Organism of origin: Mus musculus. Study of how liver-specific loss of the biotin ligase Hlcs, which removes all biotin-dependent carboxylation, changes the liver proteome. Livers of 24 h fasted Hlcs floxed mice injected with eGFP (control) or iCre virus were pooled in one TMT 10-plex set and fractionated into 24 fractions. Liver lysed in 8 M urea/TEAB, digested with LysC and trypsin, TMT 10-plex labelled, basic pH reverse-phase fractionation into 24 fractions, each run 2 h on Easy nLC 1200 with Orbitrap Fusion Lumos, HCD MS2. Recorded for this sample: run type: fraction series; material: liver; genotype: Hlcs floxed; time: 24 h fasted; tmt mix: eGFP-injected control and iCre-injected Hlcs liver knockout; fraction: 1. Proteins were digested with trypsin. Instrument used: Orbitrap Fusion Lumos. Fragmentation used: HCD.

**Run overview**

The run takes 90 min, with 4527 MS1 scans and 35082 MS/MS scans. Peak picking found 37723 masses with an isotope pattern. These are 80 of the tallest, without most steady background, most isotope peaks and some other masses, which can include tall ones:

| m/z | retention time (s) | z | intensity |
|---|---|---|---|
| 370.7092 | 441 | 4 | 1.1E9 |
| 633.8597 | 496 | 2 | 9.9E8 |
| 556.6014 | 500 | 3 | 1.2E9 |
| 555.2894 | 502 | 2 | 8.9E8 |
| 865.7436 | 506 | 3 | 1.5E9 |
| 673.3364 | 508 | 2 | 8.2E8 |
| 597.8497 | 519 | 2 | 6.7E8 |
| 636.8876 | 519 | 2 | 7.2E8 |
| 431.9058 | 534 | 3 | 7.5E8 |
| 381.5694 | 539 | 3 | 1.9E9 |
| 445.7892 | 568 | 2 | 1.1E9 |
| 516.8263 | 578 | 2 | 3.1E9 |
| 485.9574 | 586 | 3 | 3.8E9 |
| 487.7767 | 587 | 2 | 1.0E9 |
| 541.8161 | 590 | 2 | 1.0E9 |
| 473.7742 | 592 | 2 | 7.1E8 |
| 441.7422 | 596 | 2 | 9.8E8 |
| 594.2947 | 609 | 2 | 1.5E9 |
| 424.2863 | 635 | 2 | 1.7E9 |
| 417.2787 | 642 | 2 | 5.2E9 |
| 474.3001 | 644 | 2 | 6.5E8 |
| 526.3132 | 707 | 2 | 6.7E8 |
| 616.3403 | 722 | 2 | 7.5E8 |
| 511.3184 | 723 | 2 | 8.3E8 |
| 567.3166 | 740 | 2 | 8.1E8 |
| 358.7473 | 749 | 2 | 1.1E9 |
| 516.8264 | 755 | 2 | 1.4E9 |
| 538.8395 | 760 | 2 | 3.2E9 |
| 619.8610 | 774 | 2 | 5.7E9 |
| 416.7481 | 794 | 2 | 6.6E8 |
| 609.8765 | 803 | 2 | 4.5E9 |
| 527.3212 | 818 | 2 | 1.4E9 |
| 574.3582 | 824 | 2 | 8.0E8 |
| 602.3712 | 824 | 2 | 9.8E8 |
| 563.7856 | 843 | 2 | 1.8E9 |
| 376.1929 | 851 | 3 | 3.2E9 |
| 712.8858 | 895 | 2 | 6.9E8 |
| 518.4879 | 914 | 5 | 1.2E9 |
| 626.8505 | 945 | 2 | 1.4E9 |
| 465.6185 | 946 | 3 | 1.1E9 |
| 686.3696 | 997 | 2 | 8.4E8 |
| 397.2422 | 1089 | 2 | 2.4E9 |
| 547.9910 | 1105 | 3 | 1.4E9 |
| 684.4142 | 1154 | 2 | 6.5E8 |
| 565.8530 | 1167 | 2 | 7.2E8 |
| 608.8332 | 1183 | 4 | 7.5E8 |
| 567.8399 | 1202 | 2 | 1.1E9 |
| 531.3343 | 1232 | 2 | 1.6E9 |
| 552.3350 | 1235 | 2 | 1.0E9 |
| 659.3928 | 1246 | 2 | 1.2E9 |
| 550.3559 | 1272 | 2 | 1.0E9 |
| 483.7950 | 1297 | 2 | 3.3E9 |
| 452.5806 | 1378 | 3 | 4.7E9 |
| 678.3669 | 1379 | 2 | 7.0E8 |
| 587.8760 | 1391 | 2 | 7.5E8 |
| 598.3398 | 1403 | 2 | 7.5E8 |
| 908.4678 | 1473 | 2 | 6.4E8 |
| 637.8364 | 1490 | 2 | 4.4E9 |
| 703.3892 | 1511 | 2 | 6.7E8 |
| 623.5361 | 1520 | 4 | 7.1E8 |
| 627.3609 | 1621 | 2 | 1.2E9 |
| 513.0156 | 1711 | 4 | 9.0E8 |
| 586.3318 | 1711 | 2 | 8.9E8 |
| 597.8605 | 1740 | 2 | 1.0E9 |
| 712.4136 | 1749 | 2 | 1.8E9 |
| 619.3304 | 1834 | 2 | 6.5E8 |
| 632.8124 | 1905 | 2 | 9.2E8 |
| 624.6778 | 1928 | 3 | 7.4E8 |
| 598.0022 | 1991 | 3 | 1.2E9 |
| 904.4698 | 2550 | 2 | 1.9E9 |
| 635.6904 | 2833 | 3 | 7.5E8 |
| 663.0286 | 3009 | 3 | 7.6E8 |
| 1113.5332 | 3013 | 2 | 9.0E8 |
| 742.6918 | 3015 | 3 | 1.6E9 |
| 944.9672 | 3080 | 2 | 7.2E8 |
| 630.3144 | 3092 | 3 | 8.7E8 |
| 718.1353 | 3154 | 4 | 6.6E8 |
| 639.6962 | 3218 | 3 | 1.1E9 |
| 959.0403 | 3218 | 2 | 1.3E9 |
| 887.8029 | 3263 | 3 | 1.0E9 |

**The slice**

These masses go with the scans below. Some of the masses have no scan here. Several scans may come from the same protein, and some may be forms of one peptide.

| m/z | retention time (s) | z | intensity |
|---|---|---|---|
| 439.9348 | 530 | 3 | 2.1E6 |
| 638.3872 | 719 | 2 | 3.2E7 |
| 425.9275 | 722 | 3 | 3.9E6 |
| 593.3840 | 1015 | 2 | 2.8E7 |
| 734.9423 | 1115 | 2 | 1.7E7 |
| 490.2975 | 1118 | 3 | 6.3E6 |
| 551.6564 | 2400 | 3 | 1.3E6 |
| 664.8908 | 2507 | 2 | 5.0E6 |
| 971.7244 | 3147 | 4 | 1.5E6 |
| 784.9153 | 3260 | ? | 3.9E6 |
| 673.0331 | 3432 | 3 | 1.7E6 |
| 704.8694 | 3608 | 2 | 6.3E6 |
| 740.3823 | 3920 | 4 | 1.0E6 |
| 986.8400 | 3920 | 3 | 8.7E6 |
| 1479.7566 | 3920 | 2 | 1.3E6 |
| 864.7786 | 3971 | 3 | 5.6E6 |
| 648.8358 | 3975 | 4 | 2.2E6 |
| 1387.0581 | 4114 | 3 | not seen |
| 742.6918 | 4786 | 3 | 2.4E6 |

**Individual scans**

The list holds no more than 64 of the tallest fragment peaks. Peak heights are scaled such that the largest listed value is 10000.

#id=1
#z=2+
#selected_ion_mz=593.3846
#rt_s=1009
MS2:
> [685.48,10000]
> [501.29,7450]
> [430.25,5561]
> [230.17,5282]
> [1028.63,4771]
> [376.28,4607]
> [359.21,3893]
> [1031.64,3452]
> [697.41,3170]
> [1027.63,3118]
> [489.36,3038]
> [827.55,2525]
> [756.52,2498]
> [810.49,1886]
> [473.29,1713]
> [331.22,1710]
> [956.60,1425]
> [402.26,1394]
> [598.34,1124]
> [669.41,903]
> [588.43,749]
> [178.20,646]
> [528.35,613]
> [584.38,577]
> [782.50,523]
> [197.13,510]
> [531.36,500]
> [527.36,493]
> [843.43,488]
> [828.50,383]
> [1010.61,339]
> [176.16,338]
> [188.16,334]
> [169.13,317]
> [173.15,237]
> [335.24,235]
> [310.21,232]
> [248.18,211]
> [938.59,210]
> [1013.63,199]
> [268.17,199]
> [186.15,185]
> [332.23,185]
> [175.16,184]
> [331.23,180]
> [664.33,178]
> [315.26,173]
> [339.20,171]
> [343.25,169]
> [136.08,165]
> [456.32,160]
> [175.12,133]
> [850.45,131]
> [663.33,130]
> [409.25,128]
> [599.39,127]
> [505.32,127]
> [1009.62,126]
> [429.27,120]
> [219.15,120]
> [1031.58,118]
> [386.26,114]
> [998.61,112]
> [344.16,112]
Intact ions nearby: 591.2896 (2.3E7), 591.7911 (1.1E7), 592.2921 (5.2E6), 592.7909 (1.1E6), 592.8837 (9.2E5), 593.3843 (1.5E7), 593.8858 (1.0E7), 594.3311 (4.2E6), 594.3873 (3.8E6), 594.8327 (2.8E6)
Annotated peaks: 169.13 internal PV-CO | 197.13 internal PV | 230.17 tag ion | 268.17 internal APV | 310.21 internal PVI | 331.22 a1 | 339.20 internal AAPV | 359.21 b1 | 376.28 y1 | 402.26 a2 | 430.25 b2 | 473.29 a3 | 489.36 y2 | 501.29 b3 | 584.38 prec-H2O++ | 588.43 y3 | 598.34 b4 | 669.41 a5 | 685.48 y4 | 697.41 b5 | 756.52 y5 | 782.50 a6 | 810.49 b6 | 827.55 y6
Peptide matches:
1. (+229.16)-EAAPVIK(+229.16) (very high)
From: ATP-dependent (S)-NAD(P)H-hydrate dehydratase (Naxd, Q9CZ42)

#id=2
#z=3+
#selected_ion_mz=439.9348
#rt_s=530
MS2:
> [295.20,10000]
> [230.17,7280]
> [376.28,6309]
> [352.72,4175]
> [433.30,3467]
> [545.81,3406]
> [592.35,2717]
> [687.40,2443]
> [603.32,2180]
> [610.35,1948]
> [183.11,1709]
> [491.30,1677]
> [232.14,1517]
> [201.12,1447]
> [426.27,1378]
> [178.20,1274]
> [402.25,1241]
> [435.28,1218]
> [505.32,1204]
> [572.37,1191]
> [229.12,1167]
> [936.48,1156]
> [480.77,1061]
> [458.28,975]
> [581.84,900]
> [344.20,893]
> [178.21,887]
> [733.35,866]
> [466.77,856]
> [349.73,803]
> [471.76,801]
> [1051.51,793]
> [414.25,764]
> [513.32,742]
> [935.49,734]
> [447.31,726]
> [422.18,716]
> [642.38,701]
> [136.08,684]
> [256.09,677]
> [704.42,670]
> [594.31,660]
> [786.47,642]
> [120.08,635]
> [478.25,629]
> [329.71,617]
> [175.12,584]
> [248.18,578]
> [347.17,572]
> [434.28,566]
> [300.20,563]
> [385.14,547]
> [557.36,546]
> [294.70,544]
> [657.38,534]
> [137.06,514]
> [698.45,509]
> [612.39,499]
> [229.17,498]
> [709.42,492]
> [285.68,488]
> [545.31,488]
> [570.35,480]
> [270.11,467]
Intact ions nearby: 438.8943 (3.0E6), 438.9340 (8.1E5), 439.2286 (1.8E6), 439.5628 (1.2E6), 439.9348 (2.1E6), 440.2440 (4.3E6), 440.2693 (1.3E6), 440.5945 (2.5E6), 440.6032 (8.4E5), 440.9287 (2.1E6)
Annotated peaks: 230.17 tag ion | 376.28 y1 | 414.25 b6++ | 426.27 b2-NH3 | 466.77 y7++ | 471.76 b7++ | 491.30 y2 | 592.35 y3 | 610.35 b4-NH3 | 709.42 b5-NH3
Peptide matches:
1. (+229.16)-RGPSVTDK(+229.16) (high)
From: Peptidyl-prolyl cis-trans isomerase C (Ppic, P30412)

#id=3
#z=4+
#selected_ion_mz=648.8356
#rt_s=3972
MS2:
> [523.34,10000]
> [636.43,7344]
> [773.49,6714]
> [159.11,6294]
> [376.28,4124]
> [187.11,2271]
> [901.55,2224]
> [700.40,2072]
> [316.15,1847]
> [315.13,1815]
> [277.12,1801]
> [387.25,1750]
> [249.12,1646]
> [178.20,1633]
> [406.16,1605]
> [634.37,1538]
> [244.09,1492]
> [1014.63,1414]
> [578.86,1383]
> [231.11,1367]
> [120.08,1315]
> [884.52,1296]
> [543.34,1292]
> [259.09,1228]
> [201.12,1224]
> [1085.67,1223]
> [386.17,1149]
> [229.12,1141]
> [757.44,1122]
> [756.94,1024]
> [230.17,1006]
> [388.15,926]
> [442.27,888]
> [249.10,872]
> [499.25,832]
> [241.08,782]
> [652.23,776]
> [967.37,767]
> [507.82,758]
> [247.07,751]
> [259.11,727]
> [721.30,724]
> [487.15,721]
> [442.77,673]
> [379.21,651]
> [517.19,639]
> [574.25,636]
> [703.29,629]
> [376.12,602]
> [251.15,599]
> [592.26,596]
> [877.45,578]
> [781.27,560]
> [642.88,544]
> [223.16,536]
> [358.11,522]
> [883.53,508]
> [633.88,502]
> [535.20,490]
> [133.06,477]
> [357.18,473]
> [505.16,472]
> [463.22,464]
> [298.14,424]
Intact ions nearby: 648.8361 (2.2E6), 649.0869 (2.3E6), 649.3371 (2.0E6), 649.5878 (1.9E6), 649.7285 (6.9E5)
Annotated peaks: 120.08 Imm-F | 159.11 a2 | 187.11 b2 | 201.12 internal VE-CO | 223.16 internal HL-CO | 229.12 internal VE | 230.17 tag ion | 241.08 internal EE-H2O | 244.09 internal DQ | 247.07 internal MD | 249.12 internal EF-CO | 251.15 internal HL | 259.09 internal EE | 259.11 internal EF-H2O | 277.12 internal EF | 298.14 b3-H2O | 315.13 internal DQA | 316.15 b3 | 357.18 internal LDQ | 358.11 internal EMD-H2O | 376.12 internal EMD | 376.28 y1 | 379.21 internal LQH | 386.17 internal DQAA | 387.25 y4++ | 388.15 internal EFE-H2O | 406.16 internal EFE | 442.77 y5-NH3++ | 463.22 b4 | 505.16 internal EEMD | 507.82 y6++ | 523.34 y2 | 535.20 internal EFEE | 543.34 y7++ | 574.25 b5-H2O | 578.86 y8++ | 592.26 b5 | 634.37 y9-NH3++ | 636.43 y3 | 642.88 y9++ | 700.40 y10++ | 703.29 b6-H2O | 721.30 b6 | 756.94 y11++ | 757.44 y11++ isotope | 773.49 y4 | 884.52 y5-NH3 | 901.55 y5 | 967.37 b8 | 1014.63 y6 | 1085.67 y7
Peptide matches:
1. SVEFEEMDILDQAALQHLFK(+229.16) (very high)
From: UDP-glucose 4-epimerase (Gale, Q8R059)

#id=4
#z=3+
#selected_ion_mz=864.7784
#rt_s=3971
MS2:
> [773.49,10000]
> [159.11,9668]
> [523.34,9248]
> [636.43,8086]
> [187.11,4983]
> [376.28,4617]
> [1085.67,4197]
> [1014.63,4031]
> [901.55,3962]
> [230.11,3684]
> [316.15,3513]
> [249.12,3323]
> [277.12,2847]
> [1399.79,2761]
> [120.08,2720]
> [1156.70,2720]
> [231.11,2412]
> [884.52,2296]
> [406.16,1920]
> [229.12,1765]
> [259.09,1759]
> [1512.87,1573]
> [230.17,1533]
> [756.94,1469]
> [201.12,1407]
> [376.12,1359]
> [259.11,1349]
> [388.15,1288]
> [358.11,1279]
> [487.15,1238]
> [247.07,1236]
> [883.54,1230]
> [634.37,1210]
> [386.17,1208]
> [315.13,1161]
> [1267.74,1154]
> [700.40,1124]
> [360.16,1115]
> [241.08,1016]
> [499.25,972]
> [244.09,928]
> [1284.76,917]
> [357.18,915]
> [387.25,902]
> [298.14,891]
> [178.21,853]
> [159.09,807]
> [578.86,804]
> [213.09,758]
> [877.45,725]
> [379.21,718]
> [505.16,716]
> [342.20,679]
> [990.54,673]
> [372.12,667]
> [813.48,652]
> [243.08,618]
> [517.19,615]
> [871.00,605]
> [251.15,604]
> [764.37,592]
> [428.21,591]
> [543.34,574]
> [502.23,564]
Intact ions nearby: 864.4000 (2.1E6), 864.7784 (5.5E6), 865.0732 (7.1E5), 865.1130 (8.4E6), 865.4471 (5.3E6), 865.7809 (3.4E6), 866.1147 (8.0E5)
The same neutral mass as scan 3, in a different charge state and at about the same time. Shared peaks include that scan's y4++, y5, y6, y7, y7++, y8++, y10++ and y11++.
Annotated peaks: 120.08 Imm-F | 159.11 a2 | 187.11 b2 | 201.12 internal VE-CO | 229.12 internal VE | 230.17 tag ion | 241.08 internal EE-H2O | 244.09 internal DQ | 247.07 internal MD | 249.12 internal EF-CO | 251.15 internal HL | 259.09 internal EE | 259.11 internal EF-H2O | 277.12 internal EF | 298.14 b3-H2O | 315.13 internal DQA | 316.15 b3 | 342.20 internal DIL | 357.18 internal LDQ | 358.11 internal EMD-H2O | 360.16 internal MDI | 376.12 internal EMD | 376.28 y1 | 379.21 internal LQH | 386.17 internal DQAA | 387.25 y4++ | 388.15 internal EFE-H2O | 406.16 internal EFE | 428.21 internal LDQA | 505.16 internal EEMD | 523.34 y2 | 543.34 y7++ | 578.86 y8++ | 634.37 y9-NH3++ | 636.43 y3 | 700.40 y10++ | 756.94 y11++ | 773.49 y4 | 813.48 y12++ | 871.00 y13++ | 884.52 y5-NH3 | 901.55 y5 | 1014.63 y6 | 1085.67 y7 | 1156.70 y8 | 1267.74 y9-NH3 | 1284.76 y9 | 1399.79 y10 | 1512.87 y11
Peptide matches:
1. SVEFEEMDILDQAALQHLFK(+229.16) (very high)
From: UDP-glucose 4-epimerase (Gale, Q8R059)

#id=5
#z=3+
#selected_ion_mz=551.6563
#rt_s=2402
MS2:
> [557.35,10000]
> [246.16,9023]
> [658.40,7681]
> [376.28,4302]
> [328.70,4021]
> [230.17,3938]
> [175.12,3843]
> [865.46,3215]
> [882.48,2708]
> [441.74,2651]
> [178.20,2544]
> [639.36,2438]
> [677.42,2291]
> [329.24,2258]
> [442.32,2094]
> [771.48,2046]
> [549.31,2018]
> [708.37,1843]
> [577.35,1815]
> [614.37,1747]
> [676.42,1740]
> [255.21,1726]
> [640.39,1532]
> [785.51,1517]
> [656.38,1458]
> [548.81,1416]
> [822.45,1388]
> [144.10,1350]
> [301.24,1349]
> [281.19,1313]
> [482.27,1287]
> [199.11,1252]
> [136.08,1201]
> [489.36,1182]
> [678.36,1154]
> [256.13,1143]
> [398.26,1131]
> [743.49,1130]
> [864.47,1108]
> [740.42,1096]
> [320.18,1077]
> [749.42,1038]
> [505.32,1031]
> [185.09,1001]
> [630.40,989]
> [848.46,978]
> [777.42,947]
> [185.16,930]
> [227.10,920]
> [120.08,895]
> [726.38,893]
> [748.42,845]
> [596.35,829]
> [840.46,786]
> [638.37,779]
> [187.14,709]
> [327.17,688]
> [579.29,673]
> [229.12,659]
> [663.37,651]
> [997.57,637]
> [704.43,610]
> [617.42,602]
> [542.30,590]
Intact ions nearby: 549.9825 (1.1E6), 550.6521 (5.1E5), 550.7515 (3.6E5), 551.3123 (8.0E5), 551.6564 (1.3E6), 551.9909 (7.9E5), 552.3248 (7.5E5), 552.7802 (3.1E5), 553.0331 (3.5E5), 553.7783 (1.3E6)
Annotated peaks: 175.12 y1 | 199.11 internal PE-CO | 227.10 internal PE | 229.12 internal ID | 230.17 tag ion | 301.24 a1 | 320.18 y5-NH3++ | 328.70 y5++ | 329.24 b1 | 441.74 y7++ | 442.32 b2 | 482.27 internal PLRD | 542.30 y4-NH3 | 548.81 y9++ | 557.35 b3 | 630.40 a4 | 638.37 y5-H2O | 639.36 y5-NH3 | 640.39 b4-H2O | 656.38 y5 | 658.40 b4 | 708.37 internal PEPLRD | 743.49 a5 | 771.48 b5 | 864.47 y7-H2O | 865.46 y7-NH3 | 882.48 y7 | 997.57 b7
Peptide matches:
1. (+229.16)-VIDTIPEPLRDR (very high)
From: Lon protease homolog, mitochondrial (Lonp1, Q8CGK3)

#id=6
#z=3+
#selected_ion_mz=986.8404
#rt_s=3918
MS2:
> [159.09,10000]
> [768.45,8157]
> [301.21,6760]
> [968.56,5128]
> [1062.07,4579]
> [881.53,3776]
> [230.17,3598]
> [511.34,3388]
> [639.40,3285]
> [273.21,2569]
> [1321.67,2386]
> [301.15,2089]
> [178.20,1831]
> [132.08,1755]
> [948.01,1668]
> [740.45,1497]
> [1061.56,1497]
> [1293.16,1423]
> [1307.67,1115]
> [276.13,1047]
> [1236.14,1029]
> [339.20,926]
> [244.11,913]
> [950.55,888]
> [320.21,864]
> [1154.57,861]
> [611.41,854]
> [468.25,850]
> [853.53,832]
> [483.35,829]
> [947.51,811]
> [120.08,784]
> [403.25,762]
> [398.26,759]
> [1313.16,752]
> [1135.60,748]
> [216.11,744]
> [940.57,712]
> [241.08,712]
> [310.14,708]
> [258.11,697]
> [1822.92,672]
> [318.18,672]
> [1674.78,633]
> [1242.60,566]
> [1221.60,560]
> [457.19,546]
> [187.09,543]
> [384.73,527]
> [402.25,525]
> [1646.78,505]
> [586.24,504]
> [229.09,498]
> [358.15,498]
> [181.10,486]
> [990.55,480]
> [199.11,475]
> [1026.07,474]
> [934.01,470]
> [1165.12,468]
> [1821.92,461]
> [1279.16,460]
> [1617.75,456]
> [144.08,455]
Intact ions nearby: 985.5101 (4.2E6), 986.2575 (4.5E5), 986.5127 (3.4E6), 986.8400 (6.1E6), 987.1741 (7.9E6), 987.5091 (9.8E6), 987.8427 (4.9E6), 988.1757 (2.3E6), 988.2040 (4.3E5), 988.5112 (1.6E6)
Annotated peaks: 120.08 Imm-F | 159.09 Imm-W | 181.10 internal PT-H2O | 199.11 internal PT | 216.11 internal GW-CO | 229.09 internal NN | 230.17 tag ion | 244.11 internal GW | 258.11 internal QE | 273.21 a1 | 301.21 b1 | 318.18 y2 | 339.20 internal PLQ | 358.15 internal NGW | 398.26 b2 | 457.19 internal PTEE | 468.25 internal PLQE | 483.35 a3 | 511.34 b3 | 586.24 internal PTEEE | 611.41 a4 | 639.40 b4 | 740.45 a5 | 768.45 b5 | 853.53 a6 | 881.53 b6 | 940.57 a7 | 947.51 b15++ | 948.01 b15++ isotope | 950.55 b7-H2O | 968.56 b7 | 1061.56 b17++ | 1221.60 y10 | 1646.78 y14-NH3
Peptide matches:
1. (+229.16)-APLQELSPTEEEALRLDFSNNGWL (high)
From: 4-hydroxy-2-oxoglutarate aldolase, mitochondrial (Hoga1, Q9DCU9)

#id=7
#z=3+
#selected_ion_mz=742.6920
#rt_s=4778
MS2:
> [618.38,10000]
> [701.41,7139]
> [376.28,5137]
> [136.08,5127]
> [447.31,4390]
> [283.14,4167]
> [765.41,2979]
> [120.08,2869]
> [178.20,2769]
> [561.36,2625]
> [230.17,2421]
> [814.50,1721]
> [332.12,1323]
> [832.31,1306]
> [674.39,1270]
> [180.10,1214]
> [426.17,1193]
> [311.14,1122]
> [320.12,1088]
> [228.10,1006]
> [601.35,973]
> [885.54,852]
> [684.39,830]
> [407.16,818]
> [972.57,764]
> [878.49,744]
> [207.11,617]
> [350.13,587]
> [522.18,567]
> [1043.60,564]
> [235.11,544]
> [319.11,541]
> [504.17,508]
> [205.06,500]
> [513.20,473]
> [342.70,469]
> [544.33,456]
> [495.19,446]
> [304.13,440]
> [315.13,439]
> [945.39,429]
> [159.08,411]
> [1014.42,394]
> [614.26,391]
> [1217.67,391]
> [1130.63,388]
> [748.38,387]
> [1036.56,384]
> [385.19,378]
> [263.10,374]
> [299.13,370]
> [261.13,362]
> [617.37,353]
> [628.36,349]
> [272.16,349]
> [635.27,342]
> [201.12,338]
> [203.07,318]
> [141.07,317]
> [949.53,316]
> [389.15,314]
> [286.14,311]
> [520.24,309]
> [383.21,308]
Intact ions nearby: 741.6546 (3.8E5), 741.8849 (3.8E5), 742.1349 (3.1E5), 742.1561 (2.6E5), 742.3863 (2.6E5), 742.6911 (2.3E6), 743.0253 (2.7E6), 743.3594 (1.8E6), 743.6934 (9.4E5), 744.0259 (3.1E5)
Annotated peaks: none
Peptide matches: no confident match

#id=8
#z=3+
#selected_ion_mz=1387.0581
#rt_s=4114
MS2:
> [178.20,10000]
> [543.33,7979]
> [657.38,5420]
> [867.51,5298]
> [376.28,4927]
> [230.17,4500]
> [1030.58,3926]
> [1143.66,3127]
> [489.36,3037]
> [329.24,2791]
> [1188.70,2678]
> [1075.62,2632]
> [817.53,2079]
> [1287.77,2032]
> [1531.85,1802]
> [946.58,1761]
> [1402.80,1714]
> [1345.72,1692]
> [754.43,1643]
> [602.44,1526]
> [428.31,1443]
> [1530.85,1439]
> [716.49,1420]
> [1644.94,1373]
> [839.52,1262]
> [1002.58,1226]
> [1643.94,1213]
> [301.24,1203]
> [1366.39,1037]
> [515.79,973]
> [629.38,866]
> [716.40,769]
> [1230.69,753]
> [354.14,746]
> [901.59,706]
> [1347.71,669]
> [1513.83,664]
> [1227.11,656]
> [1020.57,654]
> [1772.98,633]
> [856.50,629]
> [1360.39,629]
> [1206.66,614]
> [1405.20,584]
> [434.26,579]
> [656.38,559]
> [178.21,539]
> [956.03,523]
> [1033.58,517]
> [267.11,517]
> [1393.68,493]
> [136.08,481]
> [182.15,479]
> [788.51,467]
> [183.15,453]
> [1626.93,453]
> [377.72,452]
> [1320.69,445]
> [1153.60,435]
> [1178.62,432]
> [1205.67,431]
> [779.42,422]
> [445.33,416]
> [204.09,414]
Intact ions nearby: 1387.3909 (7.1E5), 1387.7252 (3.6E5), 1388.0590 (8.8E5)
Annotated peaks: 136.08 Imm-Y | 230.17 tag ion | 267.11 internal HE | 301.24 a1 | 329.24 b1 | 354.14 internal ESH | 376.28 y1 | 428.31 b2 | 489.36 y2 | 543.33 b3 | 602.44 y3 | 629.38 a4 | 657.38 b4 | 716.49 y4 | 754.43 b5 | 817.53 y5 | 839.52 a6 | 867.51 b6 | 946.58 y6 | 1002.58 a7 | 1030.58 b7 | 1075.62 y7 | 1143.66 b8 | 1188.70 y8 | 1230.69 b9 | 1287.77 y9 | 1345.72 b10 | 1402.80 y10 | 1513.83 y11-NH3 | 1530.85 y11 | 1531.85 y11 isotope | 1626.93 y12-NH3 | 1643.94 y12 | 1644.94 y12 isotope | 1772.98 y13
Peptide matches:
1. (+229.16)-VVDNPIYLSDM(+15.99)GAALTGAESHELQDVLEETNILK(+229.16) (very high)
From: Lon protease homolog, mitochondrial (Lonp1, Q8CGK3)

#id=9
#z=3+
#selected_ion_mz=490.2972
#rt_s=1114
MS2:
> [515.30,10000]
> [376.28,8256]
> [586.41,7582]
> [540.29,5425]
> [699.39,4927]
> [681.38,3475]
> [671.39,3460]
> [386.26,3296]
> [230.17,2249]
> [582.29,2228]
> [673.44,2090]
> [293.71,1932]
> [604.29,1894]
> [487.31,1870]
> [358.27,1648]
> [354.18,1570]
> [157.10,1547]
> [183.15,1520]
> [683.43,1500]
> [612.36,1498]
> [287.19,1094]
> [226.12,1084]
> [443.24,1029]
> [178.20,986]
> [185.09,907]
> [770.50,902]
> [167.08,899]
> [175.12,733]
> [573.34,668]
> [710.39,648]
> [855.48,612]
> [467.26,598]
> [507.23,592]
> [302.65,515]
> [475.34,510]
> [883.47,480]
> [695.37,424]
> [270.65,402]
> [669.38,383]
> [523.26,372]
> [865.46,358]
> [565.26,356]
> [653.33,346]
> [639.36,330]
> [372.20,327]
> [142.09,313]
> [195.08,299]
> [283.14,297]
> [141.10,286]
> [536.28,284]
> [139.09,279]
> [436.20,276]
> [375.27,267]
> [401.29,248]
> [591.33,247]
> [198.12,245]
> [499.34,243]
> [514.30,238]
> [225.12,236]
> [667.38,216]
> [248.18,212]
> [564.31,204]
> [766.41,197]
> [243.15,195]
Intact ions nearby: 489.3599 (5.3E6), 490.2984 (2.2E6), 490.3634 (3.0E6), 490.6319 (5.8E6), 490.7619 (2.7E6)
Annotated peaks: 157.10 internal PS-CO | 167.08 internal PS-H2O | 185.09 internal PS | 230.17 tag ion | 287.19 b1 | 293.71 y3++ | 358.27 a2 | 376.28 y1 | 386.26 b2 | 487.31 a3 | 515.30 b3 | 586.41 y3 | 612.36 b4 | 671.39 a5 | 673.44 y4 | 681.38 b5-H2O | 699.39 b5 | 770.50 y5 | 855.48 a7 | 865.46 b7-H2O | 883.47 b7
Peptide matches:
1. (+229.16)-GVEPSPSPIK(+229.16) (very high)
From: Ubiquitin recognition factor in ER-associated degradation protein 1 (Ufd1, P70362)

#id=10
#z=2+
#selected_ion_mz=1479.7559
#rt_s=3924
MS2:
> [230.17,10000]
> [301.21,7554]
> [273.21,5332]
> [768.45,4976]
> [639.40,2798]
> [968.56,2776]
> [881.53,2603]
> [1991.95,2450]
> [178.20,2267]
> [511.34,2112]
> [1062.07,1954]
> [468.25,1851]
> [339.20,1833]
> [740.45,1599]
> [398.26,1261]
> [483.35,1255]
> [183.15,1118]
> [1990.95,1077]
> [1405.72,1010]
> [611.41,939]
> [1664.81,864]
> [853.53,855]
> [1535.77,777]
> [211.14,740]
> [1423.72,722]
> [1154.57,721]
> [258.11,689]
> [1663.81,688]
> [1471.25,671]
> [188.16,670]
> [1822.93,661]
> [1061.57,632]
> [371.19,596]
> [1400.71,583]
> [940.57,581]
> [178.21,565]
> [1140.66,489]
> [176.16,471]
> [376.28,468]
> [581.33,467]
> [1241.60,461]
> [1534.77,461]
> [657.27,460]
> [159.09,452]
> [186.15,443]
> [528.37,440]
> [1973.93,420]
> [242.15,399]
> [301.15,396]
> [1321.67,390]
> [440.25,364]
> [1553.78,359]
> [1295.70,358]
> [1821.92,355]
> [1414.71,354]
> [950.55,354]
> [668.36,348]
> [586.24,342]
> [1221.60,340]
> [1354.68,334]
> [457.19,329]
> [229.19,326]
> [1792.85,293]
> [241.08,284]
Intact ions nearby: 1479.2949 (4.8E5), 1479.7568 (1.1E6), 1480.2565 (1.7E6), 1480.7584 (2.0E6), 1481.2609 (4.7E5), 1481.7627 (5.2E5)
Same neutral mass as scan 6, at another charge and at about the same time. Shared peaks include that scan's b2, b3, b4, b5, b6, b7, b17++ and y10.
Annotated peaks: 159.09 Imm-W | 183.15 internal PL-CO | 211.14 internal PL | 230.17 tag ion | 242.15 internal LQ | 258.11 internal QE | 273.21 a1 | 301.21 b1 | 339.20 internal PLQ | 371.19 internal LQE | 398.26 b2 | 457.19 internal PTEE | 468.25 internal PLQE | 483.35 a3 | 511.34 b3 | 581.33 internal PLQEL | 586.24 internal PTEEE | 611.41 a4 | 639.40 b4 | 657.27 internal PTEEEA | 668.36 internal PLQELS | 740.45 a5 | 768.45 b5 | 853.53 a6 | 881.53 b6 | 940.57 a7 | 950.55 b7-H2O | 968.56 b7 | 1061.57 b17++ | 1221.60 y10 | 1295.70 b10 | 1405.72 y12 | 1471.25 prec-NH3++ | 1534.77 y13 | 1535.77 b12-H2O | 1553.78 b12 | 1663.81 y14 | 1664.81 y14 isotope | 1792.85 y15 | 1973.93 y17-NH3 | 1990.95 y17 | 1991.95 y17 isotope
Peptide matches:
1. (+229.16)-APLQELSPTEEEALRLDFSNNGWL (very high)
From: 4-hydroxy-2-oxoglutarate aldolase, mitochondrial (Hoga1, Q9DCU9)

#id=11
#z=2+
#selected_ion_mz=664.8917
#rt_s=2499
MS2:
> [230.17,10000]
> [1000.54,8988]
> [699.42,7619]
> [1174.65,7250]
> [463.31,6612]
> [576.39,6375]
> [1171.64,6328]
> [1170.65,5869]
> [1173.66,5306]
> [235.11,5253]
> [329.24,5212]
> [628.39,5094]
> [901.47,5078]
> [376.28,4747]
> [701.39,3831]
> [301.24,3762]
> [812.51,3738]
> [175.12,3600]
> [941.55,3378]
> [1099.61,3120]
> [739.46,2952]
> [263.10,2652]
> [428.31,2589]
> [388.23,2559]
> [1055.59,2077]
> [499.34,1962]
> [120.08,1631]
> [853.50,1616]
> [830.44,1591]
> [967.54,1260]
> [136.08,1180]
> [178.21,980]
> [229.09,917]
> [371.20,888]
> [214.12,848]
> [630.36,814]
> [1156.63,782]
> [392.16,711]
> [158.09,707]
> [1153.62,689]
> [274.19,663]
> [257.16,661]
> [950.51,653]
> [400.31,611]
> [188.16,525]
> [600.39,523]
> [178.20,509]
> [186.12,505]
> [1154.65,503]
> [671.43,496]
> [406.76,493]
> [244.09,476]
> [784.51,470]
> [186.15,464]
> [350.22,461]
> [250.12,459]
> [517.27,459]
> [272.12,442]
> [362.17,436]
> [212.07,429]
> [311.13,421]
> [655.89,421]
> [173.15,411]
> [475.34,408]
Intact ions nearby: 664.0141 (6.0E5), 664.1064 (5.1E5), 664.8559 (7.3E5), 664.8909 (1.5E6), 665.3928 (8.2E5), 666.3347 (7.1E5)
Annotated peaks: 158.09 y1-NH3 | 175.12 y1 | 186.12 internal NV-CO | 214.12 internal NV | 230.17 tag ion | 244.09 internal EN | 257.16 y2-NH3 | 272.12 internal AEA | 274.19 y2 | 301.24 a1 | 329.24 b1 | 371.20 y3-NH3 | 388.23 y3 | 400.31 a2 | 428.31 b2 | 499.34 b3 | 517.27 y4 | 600.39 a4 | 628.39 b4 | 630.36 y5 | 655.89 prec-H2O++ | 671.43 a5 | 699.42 b5 | 701.39 y6 | 784.51 a6 | 812.51 b6 | 830.44 y7 | 901.47 y8 | 941.55 b7 | 1000.54 y9 | 1055.59 b8
Peptide matches:
1. (+229.16)-VVAEALENVR (very high)
From: F-box only protein 22 (Fbxo22, Q78JE5)

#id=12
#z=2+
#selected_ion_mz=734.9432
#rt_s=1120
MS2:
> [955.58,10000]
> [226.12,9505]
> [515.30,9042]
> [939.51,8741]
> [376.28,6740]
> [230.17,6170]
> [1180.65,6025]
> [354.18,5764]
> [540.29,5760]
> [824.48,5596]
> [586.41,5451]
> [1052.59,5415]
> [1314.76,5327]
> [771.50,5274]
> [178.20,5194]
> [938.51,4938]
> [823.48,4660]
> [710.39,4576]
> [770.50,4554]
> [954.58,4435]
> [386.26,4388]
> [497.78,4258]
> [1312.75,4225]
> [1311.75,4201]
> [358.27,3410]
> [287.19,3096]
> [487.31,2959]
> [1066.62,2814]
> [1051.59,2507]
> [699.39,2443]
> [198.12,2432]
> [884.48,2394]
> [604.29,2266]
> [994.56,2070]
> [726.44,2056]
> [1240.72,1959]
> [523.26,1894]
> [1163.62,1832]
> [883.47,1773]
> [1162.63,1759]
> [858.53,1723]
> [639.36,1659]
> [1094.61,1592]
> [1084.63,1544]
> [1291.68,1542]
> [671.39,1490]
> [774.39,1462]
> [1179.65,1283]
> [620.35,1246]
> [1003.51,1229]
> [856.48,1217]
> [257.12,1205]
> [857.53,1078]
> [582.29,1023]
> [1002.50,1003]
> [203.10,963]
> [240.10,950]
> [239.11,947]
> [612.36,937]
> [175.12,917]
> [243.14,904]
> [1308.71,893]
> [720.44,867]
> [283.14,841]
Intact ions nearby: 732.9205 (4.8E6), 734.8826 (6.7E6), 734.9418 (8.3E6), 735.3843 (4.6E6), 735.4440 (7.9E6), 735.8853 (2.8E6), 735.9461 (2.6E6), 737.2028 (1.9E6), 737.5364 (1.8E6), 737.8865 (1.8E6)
The same neutral mass as scan 9, in a different charge state and at about the same time. The peaks in common include that scan's b2, b3, b4, b5, b7, y1, y3 and y5.
Annotated peaks: 230.17 tag ion | 287.19 b1 | 358.27 a2 | 376.28 y1 | 386.26 b2 | 487.31 a3 | 515.30 b3 | 586.41 y3 | 612.36 b4 | 671.39 a5 | 699.39 b5 | 770.50 y5 | 857.53 y6 | 883.47 b7 | 954.58 y7
Peptide matches:
1. (+229.16)-GVEPSPSPIK(+229.16) (very high)
From: Ubiquitin recognition factor in ER-associated degradation protein 1 (Ufd1, P70362)

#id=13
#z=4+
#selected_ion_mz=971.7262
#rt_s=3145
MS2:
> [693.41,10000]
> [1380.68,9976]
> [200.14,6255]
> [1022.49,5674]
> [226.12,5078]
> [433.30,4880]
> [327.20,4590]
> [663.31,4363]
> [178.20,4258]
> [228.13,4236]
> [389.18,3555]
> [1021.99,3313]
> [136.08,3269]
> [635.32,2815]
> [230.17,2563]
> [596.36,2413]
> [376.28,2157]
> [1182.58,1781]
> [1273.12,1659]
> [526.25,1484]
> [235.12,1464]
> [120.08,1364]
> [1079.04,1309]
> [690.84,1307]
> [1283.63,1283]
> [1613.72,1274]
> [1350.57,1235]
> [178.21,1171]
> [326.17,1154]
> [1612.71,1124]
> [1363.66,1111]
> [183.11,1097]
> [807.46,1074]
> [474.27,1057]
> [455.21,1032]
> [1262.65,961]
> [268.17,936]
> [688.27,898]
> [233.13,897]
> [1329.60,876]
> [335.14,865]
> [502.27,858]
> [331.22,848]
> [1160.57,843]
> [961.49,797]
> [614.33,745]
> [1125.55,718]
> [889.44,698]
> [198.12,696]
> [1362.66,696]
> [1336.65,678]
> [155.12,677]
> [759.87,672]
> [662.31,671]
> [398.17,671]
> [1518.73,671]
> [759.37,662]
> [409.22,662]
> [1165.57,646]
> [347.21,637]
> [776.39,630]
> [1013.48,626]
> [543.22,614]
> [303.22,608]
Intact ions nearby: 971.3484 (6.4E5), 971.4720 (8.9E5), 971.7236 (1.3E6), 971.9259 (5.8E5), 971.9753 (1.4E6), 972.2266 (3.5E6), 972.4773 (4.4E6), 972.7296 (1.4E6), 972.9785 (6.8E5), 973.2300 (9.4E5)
Annotated peaks: 120.08 Imm-F | 136.08 Imm-Y | 198.12 internal PQ-CO | 200.14 a2 | 226.12 internal PQ | 228.13 b2 | 230.17 tag ion | 235.12 internal HP | 326.17 internal PLD | 327.20 b3 | 335.14 internal YGN | 347.21 y4++ | 376.28 y1 | 389.18 internal PQY | 433.30 y2 | 455.21 internal PLDE | 474.27 b4 | 502.27 internal PQYL | 526.25 internal PLDEA | 596.36 y3 | 663.31 internal PLDEAH | 690.84 y11++ | 693.41 y4 | 759.37 y12++ | 759.87 y12++ isotope | 807.46 y5 | 889.44 b9-H2O | 1013.48 y17-NH3++ | 1021.99 y17++ | 1022.49 y17++ isotope | 1125.55 y8 | 1182.58 y9 | 1283.63 y10 | 1362.66 y11-H2O | 1363.66 y11-NH3 | 1380.68 y11
Peptide matches:
1. NLVFSSSATVYGNPQYLPLDEAHPTGGC(+57.02)TNPYGK(+229.16) (high)
From: UDP-glucose 4-epimerase (Gale, Q8R059)

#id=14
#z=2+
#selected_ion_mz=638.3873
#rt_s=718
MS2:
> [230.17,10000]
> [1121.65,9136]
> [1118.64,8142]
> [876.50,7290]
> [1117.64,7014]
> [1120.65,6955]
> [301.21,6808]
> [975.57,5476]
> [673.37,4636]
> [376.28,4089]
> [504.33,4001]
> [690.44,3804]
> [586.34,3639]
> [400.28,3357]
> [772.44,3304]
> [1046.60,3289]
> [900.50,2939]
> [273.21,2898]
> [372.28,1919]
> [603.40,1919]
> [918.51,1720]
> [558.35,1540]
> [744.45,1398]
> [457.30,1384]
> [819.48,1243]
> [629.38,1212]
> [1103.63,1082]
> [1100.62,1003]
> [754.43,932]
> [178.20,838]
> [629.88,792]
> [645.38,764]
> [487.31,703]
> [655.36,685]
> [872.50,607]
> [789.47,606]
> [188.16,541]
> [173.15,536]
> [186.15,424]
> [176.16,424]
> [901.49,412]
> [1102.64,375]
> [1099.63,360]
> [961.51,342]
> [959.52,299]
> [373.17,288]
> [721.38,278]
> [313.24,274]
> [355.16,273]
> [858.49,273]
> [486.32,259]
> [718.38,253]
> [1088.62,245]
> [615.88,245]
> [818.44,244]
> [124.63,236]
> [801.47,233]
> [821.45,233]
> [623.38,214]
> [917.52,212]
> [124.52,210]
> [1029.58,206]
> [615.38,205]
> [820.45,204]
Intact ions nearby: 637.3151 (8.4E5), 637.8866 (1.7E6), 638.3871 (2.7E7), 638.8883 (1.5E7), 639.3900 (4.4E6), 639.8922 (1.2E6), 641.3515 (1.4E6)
Annotated peaks: 230.17 tag ion | 273.21 a1 | 301.21 b1 | 372.28 a2 | 373.17 internal VGES | 376.28 y1 | 400.28 b2 | 457.30 b3 | 486.32 y2-H2O | 487.31 y2-NH3 | 504.33 y2 | 558.35 a4 | 586.34 b4 | 603.40 y3 | 629.38 prec-H2O++ | 629.88 prec-NH3++ | 645.38 a5 | 655.36 b5-H2O | 673.37 b5 | 690.44 y4 | 744.45 a6 | 754.43 b6-H2O | 772.44 b6 | 801.47 y5-H2O | 819.48 y5 | 858.49 y6-H2O | 872.50 a7 | 876.50 y6 | 900.50 b7 | 975.57 y7
Peptide matches:
1. (+229.16)-AVGESVQK(+229.16) (very high)
From: UDP-glucose 4-epimerase (Gale, Q8R059)

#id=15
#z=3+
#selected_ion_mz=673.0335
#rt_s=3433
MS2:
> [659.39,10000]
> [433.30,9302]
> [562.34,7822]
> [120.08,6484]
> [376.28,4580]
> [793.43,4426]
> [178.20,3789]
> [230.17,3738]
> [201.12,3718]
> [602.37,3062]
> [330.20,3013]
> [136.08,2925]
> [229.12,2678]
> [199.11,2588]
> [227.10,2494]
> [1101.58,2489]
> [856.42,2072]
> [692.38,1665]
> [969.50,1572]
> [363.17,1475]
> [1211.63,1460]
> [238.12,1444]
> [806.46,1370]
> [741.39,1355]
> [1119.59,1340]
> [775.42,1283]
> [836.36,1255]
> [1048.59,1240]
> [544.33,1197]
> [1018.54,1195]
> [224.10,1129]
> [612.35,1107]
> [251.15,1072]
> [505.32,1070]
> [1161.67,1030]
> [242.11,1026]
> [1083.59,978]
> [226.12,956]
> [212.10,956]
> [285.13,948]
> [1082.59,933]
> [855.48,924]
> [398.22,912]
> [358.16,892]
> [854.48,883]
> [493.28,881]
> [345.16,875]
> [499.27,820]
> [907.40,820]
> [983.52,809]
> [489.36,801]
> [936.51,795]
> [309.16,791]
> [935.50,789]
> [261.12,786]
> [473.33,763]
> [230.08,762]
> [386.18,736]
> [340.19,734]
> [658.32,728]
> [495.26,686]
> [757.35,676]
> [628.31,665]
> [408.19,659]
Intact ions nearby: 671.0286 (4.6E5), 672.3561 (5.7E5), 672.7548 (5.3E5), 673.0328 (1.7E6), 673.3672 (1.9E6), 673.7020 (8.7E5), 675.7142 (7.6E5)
Annotated peaks: 120.08 Imm-F | 199.11 internal PE-CO | 201.12 a2 | 227.10 internal PE | 229.12 b2 | 230.17 tag ion | 251.15 internal HL | 285.13 internal FH | 330.20 y4++ | 358.16 b3 | 376.28 y1 | 386.18 internal TFH | 398.22 internal FHL | 433.30 y2 | 493.28 internal HLLE | 499.27 internal LTFH | 544.33 y3-H2O | 562.34 y3 | 659.39 y4 | 806.46 y5 | 856.42 b7 | 935.50 y6 | 936.51 y6 isotope | 969.50 b8 | 1048.59 y7 | 1082.59 b9 | 1083.59 b9 isotope | 1161.67 y8 | 1211.63 b10
Peptide matches:
1. VEELTFHLLEFPEGK(+229.16) (very high)
From: Calcium-independent phospholipase A2-gamma (Pnpla8, Q8K1N1)

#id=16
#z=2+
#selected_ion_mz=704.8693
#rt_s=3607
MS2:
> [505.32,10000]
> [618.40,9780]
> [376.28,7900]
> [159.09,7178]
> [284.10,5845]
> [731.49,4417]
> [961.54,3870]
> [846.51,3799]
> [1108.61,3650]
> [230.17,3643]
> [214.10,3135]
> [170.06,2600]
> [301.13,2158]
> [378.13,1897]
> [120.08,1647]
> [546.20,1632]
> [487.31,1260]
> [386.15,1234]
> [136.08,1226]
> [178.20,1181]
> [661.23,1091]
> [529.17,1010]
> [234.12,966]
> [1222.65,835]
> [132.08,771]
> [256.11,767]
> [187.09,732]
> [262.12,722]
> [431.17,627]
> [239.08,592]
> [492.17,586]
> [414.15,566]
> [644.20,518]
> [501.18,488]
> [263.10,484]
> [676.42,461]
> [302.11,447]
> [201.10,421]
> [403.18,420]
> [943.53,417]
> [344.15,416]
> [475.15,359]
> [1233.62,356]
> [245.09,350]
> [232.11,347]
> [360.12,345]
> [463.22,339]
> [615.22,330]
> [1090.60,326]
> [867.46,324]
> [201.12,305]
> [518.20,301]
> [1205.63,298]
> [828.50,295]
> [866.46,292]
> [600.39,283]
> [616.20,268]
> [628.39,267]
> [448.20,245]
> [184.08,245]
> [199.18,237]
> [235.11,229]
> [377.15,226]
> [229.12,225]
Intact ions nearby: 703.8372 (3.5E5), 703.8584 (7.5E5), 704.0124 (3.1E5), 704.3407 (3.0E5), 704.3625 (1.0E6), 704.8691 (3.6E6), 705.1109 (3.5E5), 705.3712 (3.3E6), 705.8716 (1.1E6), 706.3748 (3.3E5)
Annotated peaks: 120.08 Imm-F | 159.09 Imm-W | 201.12 internal DL-CO | 229.12 internal DL | 230.17 tag ion | 234.12 internal NF-CO | 235.11 internal FD-CO | 262.12 internal NF | 263.10 internal FD | 284.10 b2-NH3 | 301.13 b2 | 344.15 internal DDL | 376.28 y1 | 377.15 internal NFD | 378.13 internal FDD | 431.17 b3-NH3 | 448.20 b3 | 487.31 y2-H2O | 492.17 internal NFDD | 505.32 y2 | 546.20 b4-NH3 | 600.39 y3-H2O | 618.40 y3 | 661.23 b5-NH3 | 731.49 y4 | 828.50 y5-H2O | 846.51 y5 | 943.53 y6-H2O | 961.54 y6 | 1090.60 y7-H2O | 1108.61 y7 | 1205.63 y8-NH3 | 1222.65 y8
Peptide matches:
1. WNFDDLLEK(+229.16) (very high)
From: Developmentally-regulated GTP-binding protein 1 (Drg1, P32233)

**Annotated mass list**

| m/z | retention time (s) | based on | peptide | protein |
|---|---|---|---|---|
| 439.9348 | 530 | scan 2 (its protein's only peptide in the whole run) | (+229.16)-RGPSVTDK(+229.16) | Ppic (rests on one peptide) |
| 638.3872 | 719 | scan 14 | (+229.16)-AVGESVQK(+229.16) | Gale |
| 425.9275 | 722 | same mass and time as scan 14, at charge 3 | (+229.16)-AVGESVQK(+229.16) | Gale |
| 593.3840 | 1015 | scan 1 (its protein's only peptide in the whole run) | (+229.16)-EAAPVIK(+229.16) | Naxd (rests on one peptide) |
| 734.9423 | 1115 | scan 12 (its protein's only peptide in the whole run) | (+229.16)-GVEPSPSPIK(+229.16) | Ufd1 (rests on one peptide) |
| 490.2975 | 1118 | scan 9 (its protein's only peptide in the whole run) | (+229.16)-GVEPSPSPIK(+229.16) | Ufd1 (rests on one peptide) |
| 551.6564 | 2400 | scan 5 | (+229.16)-VIDTIPEPLRDR | Lonp1 |
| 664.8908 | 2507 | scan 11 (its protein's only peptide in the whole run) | (+229.16)-VVAEALENVR | Fbxo22 (rests on one peptide) |
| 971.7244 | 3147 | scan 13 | NLVFSSSATVYGNPQYLPLDEAHPTGGC(+57.02)TNPYGK(+229.16) | Gale |
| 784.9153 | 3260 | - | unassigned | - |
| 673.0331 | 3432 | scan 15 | VEELTFHLLEFPEGK(+229.16) | Pnpla8 |
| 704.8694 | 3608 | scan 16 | WNFDDLLEK(+229.16) | Drg1 |
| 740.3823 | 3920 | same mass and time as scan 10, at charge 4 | (+229.16)-APLQELSPTEEEALRLDFSNNGWL | Hoga1 |
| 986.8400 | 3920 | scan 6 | (+229.16)-APLQELSPTEEEALRLDFSNNGWL | Hoga1 |
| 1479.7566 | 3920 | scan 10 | (+229.16)-APLQELSPTEEEALRLDFSNNGWL | Hoga1 |
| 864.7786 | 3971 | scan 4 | SVEFEEMDILDQAALQHLFK(+229.16) | Gale |
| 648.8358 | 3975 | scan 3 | SVEFEEMDILDQAALQHLFK(+229.16) | Gale |
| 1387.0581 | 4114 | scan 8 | (+229.16)-VVDNPIYLSDM(+15.99)GAALTGAESHELQDVLEETNILK(+229.16) | Lonp1 |
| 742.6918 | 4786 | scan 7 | unassigned | - |

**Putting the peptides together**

- Scans 3, 4, 13 and 14: 3 peptides of UDP-glucose 4-epimerase (Gale, Q8R059). These scans cover residues 58-77, 92-99 and 125-158 of its 347 residues.
- Scans 5 and 8: 2 peptides of Lon protease homolog, mitochondrial (Lonp1, Q8CGK3). These scans cover residues 313-346 and 630-641 of its 949 residues.